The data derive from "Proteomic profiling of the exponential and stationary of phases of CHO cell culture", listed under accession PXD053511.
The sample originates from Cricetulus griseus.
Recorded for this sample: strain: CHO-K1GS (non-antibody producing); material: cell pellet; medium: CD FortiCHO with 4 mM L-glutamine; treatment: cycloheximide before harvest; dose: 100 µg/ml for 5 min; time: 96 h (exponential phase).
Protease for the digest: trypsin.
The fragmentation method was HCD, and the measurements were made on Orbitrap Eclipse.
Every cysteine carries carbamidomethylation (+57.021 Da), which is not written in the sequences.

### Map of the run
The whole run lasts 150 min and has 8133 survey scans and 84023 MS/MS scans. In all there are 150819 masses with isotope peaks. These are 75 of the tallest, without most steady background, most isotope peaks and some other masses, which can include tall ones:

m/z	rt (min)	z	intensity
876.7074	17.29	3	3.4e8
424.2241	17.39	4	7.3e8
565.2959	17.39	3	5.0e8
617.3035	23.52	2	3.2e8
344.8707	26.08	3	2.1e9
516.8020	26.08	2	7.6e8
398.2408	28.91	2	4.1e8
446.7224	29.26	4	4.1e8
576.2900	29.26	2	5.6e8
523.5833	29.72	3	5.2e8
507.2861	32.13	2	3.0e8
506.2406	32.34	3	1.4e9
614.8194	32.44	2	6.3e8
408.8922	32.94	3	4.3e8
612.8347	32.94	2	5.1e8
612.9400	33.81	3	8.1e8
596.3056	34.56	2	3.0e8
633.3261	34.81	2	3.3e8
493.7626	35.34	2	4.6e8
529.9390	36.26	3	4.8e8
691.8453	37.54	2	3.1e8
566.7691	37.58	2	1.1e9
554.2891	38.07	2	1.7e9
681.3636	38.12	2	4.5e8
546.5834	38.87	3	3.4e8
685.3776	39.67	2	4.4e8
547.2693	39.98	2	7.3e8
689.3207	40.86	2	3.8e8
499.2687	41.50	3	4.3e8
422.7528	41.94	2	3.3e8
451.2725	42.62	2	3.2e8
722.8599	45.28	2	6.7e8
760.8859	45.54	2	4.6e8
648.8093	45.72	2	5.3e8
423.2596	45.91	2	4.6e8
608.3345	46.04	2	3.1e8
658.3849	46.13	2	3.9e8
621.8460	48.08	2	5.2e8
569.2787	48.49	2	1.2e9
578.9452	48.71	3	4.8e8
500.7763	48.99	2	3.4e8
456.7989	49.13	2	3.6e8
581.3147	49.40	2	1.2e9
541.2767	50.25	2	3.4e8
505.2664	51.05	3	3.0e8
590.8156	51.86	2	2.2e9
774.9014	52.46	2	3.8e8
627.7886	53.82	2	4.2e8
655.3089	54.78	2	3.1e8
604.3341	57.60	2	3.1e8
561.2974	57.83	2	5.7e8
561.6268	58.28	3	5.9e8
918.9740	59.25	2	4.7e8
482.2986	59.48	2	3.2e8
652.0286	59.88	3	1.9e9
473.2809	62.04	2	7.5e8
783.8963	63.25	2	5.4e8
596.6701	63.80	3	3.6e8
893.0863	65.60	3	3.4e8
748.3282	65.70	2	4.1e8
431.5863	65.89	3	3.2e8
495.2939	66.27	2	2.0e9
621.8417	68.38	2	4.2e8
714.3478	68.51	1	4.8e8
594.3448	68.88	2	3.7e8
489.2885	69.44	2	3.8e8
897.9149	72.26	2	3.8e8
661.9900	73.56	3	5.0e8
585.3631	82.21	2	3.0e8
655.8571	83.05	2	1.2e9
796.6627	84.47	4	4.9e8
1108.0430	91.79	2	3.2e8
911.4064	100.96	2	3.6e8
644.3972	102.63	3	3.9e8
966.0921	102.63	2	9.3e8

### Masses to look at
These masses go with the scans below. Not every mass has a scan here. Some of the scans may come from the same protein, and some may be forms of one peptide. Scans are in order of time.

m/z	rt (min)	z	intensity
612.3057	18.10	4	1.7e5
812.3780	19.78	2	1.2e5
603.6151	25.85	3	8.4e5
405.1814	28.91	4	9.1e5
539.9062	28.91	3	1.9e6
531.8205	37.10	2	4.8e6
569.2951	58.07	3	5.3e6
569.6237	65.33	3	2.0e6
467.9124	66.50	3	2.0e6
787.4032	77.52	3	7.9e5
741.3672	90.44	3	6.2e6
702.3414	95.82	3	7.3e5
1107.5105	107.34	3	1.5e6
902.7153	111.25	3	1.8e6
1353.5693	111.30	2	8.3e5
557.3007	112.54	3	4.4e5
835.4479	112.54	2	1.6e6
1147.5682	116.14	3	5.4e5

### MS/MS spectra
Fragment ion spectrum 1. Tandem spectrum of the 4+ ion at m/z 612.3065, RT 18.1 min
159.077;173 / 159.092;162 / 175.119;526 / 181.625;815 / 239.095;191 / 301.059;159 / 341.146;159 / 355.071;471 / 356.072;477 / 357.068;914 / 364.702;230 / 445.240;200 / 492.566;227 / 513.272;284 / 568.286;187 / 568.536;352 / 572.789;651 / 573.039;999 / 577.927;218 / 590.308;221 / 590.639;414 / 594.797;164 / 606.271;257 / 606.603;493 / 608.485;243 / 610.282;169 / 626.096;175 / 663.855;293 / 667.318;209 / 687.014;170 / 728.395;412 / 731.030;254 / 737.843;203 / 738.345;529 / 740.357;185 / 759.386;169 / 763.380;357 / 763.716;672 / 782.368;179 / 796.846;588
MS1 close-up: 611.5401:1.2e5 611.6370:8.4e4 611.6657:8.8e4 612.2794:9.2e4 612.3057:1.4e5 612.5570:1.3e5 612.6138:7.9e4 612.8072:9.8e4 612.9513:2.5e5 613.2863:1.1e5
Fragment matches:
  445.240 y4
  728.395 y7
  364.702 y7^2
  663.855 y13^2
  731.030 y21^3
  763.380 y22^3
  572.789 y22^4
  159.077 b2
  573.039 y22^4 13C
  763.716 y22^3 13C
Candidate peptides:
* ASPDQNAPTHTPQSSAKPSVPNSK | 90%

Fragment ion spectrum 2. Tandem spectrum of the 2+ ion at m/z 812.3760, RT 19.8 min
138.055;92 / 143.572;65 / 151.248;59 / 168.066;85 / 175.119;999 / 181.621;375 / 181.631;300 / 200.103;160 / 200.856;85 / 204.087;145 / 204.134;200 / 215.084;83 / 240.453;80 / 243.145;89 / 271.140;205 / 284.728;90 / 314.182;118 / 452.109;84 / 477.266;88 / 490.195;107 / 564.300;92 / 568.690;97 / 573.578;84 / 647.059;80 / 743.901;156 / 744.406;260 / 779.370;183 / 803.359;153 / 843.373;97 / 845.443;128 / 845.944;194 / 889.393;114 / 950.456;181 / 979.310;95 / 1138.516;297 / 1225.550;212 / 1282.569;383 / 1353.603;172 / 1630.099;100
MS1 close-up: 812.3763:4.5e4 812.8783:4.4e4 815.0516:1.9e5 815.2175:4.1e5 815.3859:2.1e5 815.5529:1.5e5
Fragment matches:
  204.134 y2
  477.266 y5
  564.300 y6
  950.456 y10
  1138.516 y12
  1225.550 y13
  1282.569 y14
  1353.603 y15
  200.103 b3
  271.140 b4
  243.145 a4
  803.359 precursor-H2O^2
Candidate peptides:
* AAGAAGSGMGNNTSSSVGK | 99%

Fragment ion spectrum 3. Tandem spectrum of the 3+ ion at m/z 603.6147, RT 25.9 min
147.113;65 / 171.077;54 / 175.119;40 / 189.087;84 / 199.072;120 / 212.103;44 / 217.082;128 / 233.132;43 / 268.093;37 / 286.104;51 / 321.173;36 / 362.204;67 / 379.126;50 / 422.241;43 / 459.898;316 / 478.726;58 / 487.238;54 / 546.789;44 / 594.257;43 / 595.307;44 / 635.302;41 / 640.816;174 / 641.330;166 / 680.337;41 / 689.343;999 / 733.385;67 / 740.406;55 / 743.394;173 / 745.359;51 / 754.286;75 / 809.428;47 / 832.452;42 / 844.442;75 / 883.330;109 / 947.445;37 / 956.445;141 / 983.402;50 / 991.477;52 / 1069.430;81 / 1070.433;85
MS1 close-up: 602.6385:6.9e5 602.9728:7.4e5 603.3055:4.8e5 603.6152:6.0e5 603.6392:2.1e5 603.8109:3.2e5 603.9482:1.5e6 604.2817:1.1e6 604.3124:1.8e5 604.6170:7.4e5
Fragment matches:
  147.113 y1
  594.257 y5
  754.286 y6
  883.330 y7
  1069.430 y9
  321.173 b5^2
  740.406 b6
  809.428 b7-H2O
  1070.433 y9 13C
Candidate peptides:
* IRENQVSVECDATCK | 90%

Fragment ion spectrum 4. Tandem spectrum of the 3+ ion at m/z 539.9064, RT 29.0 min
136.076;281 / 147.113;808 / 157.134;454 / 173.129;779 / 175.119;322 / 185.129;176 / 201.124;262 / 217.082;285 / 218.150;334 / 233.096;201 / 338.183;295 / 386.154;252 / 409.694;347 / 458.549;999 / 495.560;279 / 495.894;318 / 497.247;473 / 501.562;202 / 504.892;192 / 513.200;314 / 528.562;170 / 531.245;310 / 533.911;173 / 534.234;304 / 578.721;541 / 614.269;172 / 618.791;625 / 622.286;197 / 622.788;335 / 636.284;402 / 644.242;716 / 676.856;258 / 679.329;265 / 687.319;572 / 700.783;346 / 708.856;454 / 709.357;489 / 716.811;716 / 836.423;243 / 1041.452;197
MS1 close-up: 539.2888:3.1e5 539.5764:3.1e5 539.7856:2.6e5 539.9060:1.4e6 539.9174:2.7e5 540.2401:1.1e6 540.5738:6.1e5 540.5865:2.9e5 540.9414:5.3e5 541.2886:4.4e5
Fragment matches:
  147.113 y1
  218.150 y2
  497.247 y8^2
  618.791 y10^2
  687.319 y11^2
  458.549 y11^3
  501.562 y12^3
  513.200 b8^2
  578.721 b9^2
  644.242 b10^2
  700.783 b11^2
  201.124 y2-NH3
  217.082 a2
  534.234 precursor-NH3^3
Candidate peptides:
* DEHNEERDMMLAK | 99%

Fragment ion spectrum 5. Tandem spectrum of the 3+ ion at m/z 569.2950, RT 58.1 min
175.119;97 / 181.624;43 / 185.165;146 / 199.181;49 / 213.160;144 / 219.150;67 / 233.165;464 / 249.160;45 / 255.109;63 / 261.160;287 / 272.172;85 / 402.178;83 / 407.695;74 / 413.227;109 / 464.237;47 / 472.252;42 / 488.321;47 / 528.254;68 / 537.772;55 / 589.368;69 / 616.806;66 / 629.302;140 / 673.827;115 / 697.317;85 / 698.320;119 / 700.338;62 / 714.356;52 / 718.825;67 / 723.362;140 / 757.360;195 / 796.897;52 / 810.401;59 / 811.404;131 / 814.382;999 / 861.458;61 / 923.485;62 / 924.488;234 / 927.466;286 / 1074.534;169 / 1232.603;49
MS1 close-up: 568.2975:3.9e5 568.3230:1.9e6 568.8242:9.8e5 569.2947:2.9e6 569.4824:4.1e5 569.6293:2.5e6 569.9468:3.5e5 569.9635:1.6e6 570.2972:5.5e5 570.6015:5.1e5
Fragment matches:
  175.119 y1
  413.227 y3
  528.254 y4
  629.302 y5
  700.338 y6
  757.360 y7
  814.382 y8
  407.695 y8^2
  927.466 y9
  464.237 y9^2
  1074.534 y10
  537.772 y10^2
  1232.603 y12
  616.806 y12^2
  673.827 y13^2
  723.362 y14^2
  796.897 y15^2
  261.160 b2
  714.356 y14-H2O^2
  233.165 a2
Candidate peptides:
* IFVNGTFIGGATDTHR | 99%

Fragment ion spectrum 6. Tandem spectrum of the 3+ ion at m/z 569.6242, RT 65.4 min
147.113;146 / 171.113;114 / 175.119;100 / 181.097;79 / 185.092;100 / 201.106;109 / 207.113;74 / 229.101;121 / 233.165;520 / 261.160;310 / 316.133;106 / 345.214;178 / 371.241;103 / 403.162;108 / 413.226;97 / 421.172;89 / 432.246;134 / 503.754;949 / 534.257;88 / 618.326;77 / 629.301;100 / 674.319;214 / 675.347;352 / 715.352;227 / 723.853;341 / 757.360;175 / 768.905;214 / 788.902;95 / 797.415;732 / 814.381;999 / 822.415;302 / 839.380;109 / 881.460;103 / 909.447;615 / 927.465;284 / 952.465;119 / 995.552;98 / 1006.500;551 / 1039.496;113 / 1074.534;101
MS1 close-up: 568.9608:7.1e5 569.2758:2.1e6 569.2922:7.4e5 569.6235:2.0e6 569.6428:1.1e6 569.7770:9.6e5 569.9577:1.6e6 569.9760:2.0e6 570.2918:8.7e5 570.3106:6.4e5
Against scan 5, this peptide measures about 0.99 Da heavier. Recurring here: that scan's b2, y1, y3, y5, y7, y8, y9 and y10. Shifted by that mass, divided by the ion's charge: scan 5's y13^2 to 674.319, y14^2 to 723.853.
Fragment matches:
  175.119 y1
  413.226 y3
  629.301 y5
  757.360 y7
  814.381 y8
  927.465 y9
  1074.534 y10
  674.319 y13^2
  723.853 y14^2
  261.160 b2
  909.447 y9-H2O
  233.165 a2
  171.113 internal IG
  421.172 internal N(deam)GTF
Candidate peptides:
* IFVN(deam)GTFIGGATDTHR | 95%

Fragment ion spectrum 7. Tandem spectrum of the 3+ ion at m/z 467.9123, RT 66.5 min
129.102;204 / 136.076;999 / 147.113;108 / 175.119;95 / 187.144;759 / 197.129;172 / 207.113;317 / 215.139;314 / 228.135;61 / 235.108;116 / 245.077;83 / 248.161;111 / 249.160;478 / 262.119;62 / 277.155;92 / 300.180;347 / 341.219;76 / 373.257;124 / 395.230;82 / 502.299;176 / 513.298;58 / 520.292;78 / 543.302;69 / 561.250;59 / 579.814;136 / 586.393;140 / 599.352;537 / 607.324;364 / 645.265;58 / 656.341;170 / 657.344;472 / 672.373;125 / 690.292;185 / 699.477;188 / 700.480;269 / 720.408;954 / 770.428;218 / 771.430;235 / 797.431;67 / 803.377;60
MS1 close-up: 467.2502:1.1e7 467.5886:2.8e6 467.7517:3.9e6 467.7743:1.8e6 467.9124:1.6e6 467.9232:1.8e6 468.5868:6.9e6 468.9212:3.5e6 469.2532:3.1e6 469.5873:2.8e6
Fragment matches:
  175.119 y1
  373.257 y3
  502.299 y4
  599.352 y5
  300.180 y5^2
  561.250 b4
  690.292 b5
  803.377 b6
Candidate peptides:
* KMWDELPEVVR | 99%

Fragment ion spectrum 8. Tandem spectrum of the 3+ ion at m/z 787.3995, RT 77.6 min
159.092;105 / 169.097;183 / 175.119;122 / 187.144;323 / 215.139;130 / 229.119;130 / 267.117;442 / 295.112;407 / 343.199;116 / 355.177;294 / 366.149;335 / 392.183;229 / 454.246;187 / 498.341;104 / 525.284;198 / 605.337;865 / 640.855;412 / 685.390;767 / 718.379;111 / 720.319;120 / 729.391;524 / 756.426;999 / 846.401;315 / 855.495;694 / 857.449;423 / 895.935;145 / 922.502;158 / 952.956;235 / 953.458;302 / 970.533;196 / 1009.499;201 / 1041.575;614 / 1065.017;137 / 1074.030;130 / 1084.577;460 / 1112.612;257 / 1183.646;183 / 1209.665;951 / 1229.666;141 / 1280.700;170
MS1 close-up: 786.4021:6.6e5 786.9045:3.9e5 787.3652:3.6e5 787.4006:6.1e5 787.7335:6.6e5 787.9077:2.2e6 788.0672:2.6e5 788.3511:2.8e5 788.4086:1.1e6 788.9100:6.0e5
Fragment matches:
  175.119 y1
  846.401 y14^2
  895.935 y15^2
  952.956 y16^2
  1009.499 y17^2
  215.139 b2
  343.199 b3
  1065.017 y18-NH3^2
  187.144 a2
  953.458 y16^2 13C
Candidate peptides:
* TIQLNVCNDEEIEKAVETVR | 90%

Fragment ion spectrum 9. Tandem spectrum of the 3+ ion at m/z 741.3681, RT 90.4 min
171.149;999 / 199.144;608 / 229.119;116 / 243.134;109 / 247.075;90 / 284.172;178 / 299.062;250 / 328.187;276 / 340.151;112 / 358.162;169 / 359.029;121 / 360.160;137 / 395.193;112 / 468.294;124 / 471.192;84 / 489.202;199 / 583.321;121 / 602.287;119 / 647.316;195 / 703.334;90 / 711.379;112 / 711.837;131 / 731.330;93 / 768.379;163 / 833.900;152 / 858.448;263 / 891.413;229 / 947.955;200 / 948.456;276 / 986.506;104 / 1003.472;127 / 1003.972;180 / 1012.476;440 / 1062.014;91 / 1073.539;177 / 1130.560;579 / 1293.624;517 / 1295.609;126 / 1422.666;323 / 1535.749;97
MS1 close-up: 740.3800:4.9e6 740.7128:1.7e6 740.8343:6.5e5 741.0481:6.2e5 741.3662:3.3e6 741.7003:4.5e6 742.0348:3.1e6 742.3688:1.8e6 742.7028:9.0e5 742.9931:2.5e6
Fragment matches:
  284.172 y2
  468.294 y4
  583.321 y5
  711.379 y6
  858.448 y7
  986.506 y8
  1073.539 y9
  1130.560 y10
  1293.624 y11
  647.316 y11^2
  1422.666 y12
  711.837 y12^2
  1535.749 y13
  768.379 y13^2
  833.900 y14^2
  891.413 y15^2
  947.955 y16^2
  1012.476 y17^2
  1062.014 y18^2
  199.144 b2
  328.187 b3
  1003.472 y17-H2O^2
  1003.972 y17-NH3^2
  171.149 a2
  229.119 internal VE
  243.134 internal EL
  247.075 internal DM
  340.151 internal ELD-H2O
  358.162 internal ELD
  360.160 internal LDM
  489.202 internal ELDM
  948.456 y16^2 13C
Candidate peptides:
* VVELDMLEYGSQFQDALHK | 99%

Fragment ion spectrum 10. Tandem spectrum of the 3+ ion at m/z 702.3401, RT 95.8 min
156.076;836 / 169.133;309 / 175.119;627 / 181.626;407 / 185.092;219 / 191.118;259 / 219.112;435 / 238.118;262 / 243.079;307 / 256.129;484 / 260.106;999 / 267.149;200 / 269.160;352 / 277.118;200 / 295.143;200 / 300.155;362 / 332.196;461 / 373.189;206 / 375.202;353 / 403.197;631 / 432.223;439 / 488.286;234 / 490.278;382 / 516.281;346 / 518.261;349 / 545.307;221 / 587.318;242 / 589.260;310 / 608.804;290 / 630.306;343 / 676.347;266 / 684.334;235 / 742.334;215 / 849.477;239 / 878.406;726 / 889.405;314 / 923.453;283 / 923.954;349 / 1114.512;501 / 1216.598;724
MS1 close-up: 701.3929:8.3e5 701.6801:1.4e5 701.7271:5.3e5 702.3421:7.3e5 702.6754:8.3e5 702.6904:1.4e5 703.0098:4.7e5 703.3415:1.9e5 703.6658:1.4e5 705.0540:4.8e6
Fragment matches:
  156.076 y1
  269.160 y2
  432.223 y3
  545.307 y4
  676.347 y5
  878.406 y7
  1216.598 y11
  608.804 y11^2
  923.453 y16^2
  260.106 b2
  373.189 b3
  742.334 b6
  889.405 b7
  1114.512 b10
  243.079 b2-NH3
  923.954 y16^2 13C
Candidate peptides:
* MQIMTHFPGAISDMIYIH | 99%

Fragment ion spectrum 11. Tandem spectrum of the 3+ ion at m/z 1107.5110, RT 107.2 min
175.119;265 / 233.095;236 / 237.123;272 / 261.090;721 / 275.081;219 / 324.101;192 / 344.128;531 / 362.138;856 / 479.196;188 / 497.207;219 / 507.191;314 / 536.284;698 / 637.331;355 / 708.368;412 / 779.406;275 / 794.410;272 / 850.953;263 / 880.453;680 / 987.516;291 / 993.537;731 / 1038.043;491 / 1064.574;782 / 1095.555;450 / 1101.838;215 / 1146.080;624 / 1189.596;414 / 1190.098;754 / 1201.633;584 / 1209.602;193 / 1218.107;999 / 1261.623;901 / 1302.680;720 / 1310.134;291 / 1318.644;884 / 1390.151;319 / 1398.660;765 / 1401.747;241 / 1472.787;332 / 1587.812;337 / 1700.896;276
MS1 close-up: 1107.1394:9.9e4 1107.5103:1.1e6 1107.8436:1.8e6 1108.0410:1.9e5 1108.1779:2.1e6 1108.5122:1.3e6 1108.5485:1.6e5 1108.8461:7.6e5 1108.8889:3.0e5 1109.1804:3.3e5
Fragment matches:
  175.119 y1
  536.284 y4
  637.331 y5
  708.368 y6
  779.406 y7
  880.453 y8
  993.537 y9
  1064.574 y10
  1201.633 y11
  1302.680 y12
  1401.747 y13
  1472.787 y14
  1587.812 y15
  794.410 y15^2
  1700.896 y16
  850.953 y16^2
  987.516 y19^2
  1038.043 y20^2
  1095.555 y21^2
  1146.080 y22^2
  1189.596 y23^2
  1218.107 y24^2
  1261.623 y25^2
  1318.644 y26^2
  1398.660 y27^2
  261.090 b2
  362.138 b3
  1209.602 y24-NH3^2
  1310.134 y26-NH3^2
  1390.151 y27-NH3^2
  344.128 b3-H2O
  507.191 b4-H2O
  233.095 a2
  1101.838 precursor-NH3^3
  275.081 internal CN
  324.101 internal YC
  1190.098 y23^2 13C
Candidate peptides:
* METYCNSGSTDTSSVIDAVTHALTAATPYTR | 99%

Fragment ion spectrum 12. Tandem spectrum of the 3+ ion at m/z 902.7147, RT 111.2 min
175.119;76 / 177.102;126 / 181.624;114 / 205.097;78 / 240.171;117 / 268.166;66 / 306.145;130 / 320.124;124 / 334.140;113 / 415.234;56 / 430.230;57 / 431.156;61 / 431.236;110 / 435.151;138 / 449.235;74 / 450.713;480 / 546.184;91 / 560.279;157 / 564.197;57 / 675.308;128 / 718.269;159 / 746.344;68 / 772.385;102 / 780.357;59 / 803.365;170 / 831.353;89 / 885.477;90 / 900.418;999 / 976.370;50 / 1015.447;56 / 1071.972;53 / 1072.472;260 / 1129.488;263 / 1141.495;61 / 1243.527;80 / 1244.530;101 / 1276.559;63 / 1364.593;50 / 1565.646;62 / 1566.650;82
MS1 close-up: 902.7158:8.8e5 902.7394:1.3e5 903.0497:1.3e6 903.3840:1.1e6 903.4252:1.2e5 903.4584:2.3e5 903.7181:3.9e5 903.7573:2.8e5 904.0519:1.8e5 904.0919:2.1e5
Fragment matches:
  175.119 y1
  431.236 y4
  560.279 y5
  675.308 y6
  746.344 y7
  803.365 y8
  900.418 y9
  450.713 y9^2
  1015.447 y10
  1072.472 y11
  1129.488 y12
  1276.559 y13
  1565.646 y16
  1071.972 y21^2
  334.140 b3
  564.197 b5
  718.269 b7
  831.353 b8
  1141.495 b10
  431.156 b4-H2O
  546.184 b5-H2O
  306.145 a3
  177.102 internal GF-CO
  205.097 internal GF
  268.166 internal PGI
  320.124 internal GFD
  415.234 internal PGIF
  435.151 internal GFDD
  1566.650 y16 13C
Candidate peptides:
* (ac)-SGFDDPGIFYSDSFGGDPGADEGQAR | 99%

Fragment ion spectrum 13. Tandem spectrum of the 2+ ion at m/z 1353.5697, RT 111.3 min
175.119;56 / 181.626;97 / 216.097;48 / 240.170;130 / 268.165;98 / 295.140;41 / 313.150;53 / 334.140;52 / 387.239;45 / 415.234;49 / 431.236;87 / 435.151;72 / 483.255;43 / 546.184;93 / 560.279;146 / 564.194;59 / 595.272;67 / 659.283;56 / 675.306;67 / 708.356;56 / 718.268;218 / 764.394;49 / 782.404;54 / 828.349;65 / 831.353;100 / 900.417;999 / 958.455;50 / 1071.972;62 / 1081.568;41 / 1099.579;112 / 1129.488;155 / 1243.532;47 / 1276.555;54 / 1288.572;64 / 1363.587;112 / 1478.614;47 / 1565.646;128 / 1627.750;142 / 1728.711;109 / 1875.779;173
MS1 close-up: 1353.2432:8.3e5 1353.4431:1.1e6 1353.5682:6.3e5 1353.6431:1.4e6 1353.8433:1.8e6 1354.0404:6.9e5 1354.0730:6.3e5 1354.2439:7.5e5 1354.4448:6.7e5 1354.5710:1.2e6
The same neutral mass as scan 12, at another charge and at about the same time. Recurring here: that scan's y4, y5, y6, y9, y12, y13, y16 and y21^2.
Fragment matches:
  175.119 y1
  431.236 y4
  560.279 y5
  675.306 y6
  900.417 y9
  1129.488 y12
  1276.555 y13
  1363.587 y14
  1478.614 y15
  1565.646 y16
  1728.711 y17
  1875.779 y18
  1071.972 y21^2
  334.140 b3
  564.194 b5
  718.268 b7
  831.353 b8
  546.184 b5-H2O
  268.165 internal PGI
  415.234 internal PGIF
  435.151 internal GFDD
Candidate peptides:
* (ac)-SGFDDPGIFYSDSFGGDPGADEGQAR | 99%

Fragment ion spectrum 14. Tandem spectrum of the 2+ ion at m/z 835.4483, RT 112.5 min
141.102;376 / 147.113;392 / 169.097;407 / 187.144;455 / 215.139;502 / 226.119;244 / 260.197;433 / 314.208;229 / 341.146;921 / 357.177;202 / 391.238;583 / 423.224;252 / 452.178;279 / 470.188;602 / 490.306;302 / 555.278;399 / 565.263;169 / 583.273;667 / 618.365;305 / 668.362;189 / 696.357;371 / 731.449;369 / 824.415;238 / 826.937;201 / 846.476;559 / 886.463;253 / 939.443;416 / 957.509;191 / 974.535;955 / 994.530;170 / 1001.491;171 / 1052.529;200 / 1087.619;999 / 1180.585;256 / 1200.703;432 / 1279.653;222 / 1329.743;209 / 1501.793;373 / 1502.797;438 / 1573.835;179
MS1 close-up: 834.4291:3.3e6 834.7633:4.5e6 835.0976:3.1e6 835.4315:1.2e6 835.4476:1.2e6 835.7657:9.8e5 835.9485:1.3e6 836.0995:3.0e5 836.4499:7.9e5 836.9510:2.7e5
Fragment matches:
  147.113 y1
  260.197 y2
  391.238 y3
  490.306 y4
  618.365 y5
  731.449 y6
  846.476 y7
  974.535 y8
  1087.619 y9
  1200.703 y10
  1329.743 y11
  1501.793 y13
  169.097 b2
  226.119 b3
  341.146 b4
  470.188 b5
  583.273 b6
  696.357 b7
  824.415 b8
  939.443 b9
  1052.529 b10
  1180.585 b11
  1279.653 b12
  957.509 y8-NH3
  452.178 b5-H2O
  565.263 b6-H2O
  141.102 a2
  555.278 a6
  668.362 a7
  826.937 precursor-NH3^2
  357.177 internal LQD
  1502.797 y13 13C
Candidate peptides:
* PAGDELLQDIQVMLK | 99%

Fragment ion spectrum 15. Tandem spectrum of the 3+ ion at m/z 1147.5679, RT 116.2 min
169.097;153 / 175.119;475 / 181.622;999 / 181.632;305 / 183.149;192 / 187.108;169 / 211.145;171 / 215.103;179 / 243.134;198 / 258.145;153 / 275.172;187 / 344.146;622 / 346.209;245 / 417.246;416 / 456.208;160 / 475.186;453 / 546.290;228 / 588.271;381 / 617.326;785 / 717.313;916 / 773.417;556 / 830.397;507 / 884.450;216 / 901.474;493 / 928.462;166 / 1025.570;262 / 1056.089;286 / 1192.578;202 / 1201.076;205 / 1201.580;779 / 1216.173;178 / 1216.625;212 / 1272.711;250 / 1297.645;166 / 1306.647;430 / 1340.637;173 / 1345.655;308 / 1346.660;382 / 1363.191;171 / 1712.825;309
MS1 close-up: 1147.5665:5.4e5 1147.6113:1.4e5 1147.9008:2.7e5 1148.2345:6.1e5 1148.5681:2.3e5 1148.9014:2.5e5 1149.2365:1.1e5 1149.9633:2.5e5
Fragment matches:
  275.172 y2
  346.209 y3
  417.246 y4
  546.290 y5
  617.326 y6
  773.417 y8
  901.474 y9
  1216.625 y12
  1345.655 y13
  1201.076 y24^2
  215.103 b2
  344.146 b3
  475.186 b4
  588.271 b5
  717.313 b6
  830.397 b7
  258.145 y2-NH3
  884.450 y9-NH3
  1297.645 y26-NH3^2
  187.108 a2
  183.149 internal LP-CO
  211.145 internal LP
  243.134 internal LE
  456.208 internal PSEAA
  1346.660 y13 13C
Candidate peptides:
* DVEMLELPIPSEAAASSQNLEDTVQGVAEAAQK | 99%

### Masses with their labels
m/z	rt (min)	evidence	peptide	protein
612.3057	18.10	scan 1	ASPDQNAPTHTPQSSAKPSVPNSK	Clint1
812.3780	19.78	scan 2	AAGAAGSGMGNNTSSSVGK	Glrx2
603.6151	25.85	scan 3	IRENQVSVECDATCK	Nfxl1
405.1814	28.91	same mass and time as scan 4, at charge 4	DEHNEERDMMLAK	Mcm5
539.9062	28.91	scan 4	DEHNEERDMMLAK	Mcm5
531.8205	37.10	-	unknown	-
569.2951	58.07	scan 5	IFVNGTFIGGATDTHR	Glrx2
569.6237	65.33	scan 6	IFVN(deam)GTFIGGATDTHR	Glrx2
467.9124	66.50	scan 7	KMWDELPEVVR	Bdh1
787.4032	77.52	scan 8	TIQLNVCNDEEIEKAVETVR	Bdh1
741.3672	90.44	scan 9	VVELDMLEYGSQFQDALHK	Glrx2
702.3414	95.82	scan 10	MQIMTHFPGAISDMIYIH	Bdh1
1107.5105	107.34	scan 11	METYCNSGSTDTSSVIDAVTHALTAATPYTR	Bdh1
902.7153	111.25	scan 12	(ac)-SGFDDPGIFYSDSFGGDPGADEGQAR	Mcm5
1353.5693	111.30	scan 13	(ac)-SGFDDPGIFYSDSFGGDPGADEGQAR	Mcm5
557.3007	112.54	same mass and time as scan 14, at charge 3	PAGDELLQDIQVMLK	Mcm5
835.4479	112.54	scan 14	PAGDELLQDIQVMLK	Mcm5
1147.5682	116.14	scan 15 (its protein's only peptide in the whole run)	DVEMLELPIPSEAAASSQNLEDTVQGVAEAAQK	DNA mismatch repair protein MLH1 (A0A061I5I4) (rests on one peptide)

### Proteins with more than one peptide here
- Scans 2, 5, 6 and 9: 3 peptides of Glutaredoxin-2, mitochondrial (Glrx2, A0A8C2QQ11). These scans cover residues 26-44, 89-107 and 117-132 of its 157 residues.
- Scans 4, 12, 13 and 14: 3 peptides of DNA replication licensing factor MCM5 (Mcm5, A0A9J7FTT2). These scans cover residues 37-62, 150-164 and 557-569 of its 769 residues.
- Scans 7, 8, 10 and 11: 4 peptides of D-beta-hydroxybutyrate dehydrogenase, mitochondrial (Bdh1, G3GSJ7). These scans cover residues 109-128, 259-269, 284-314 and 326-343 of its 343 residues.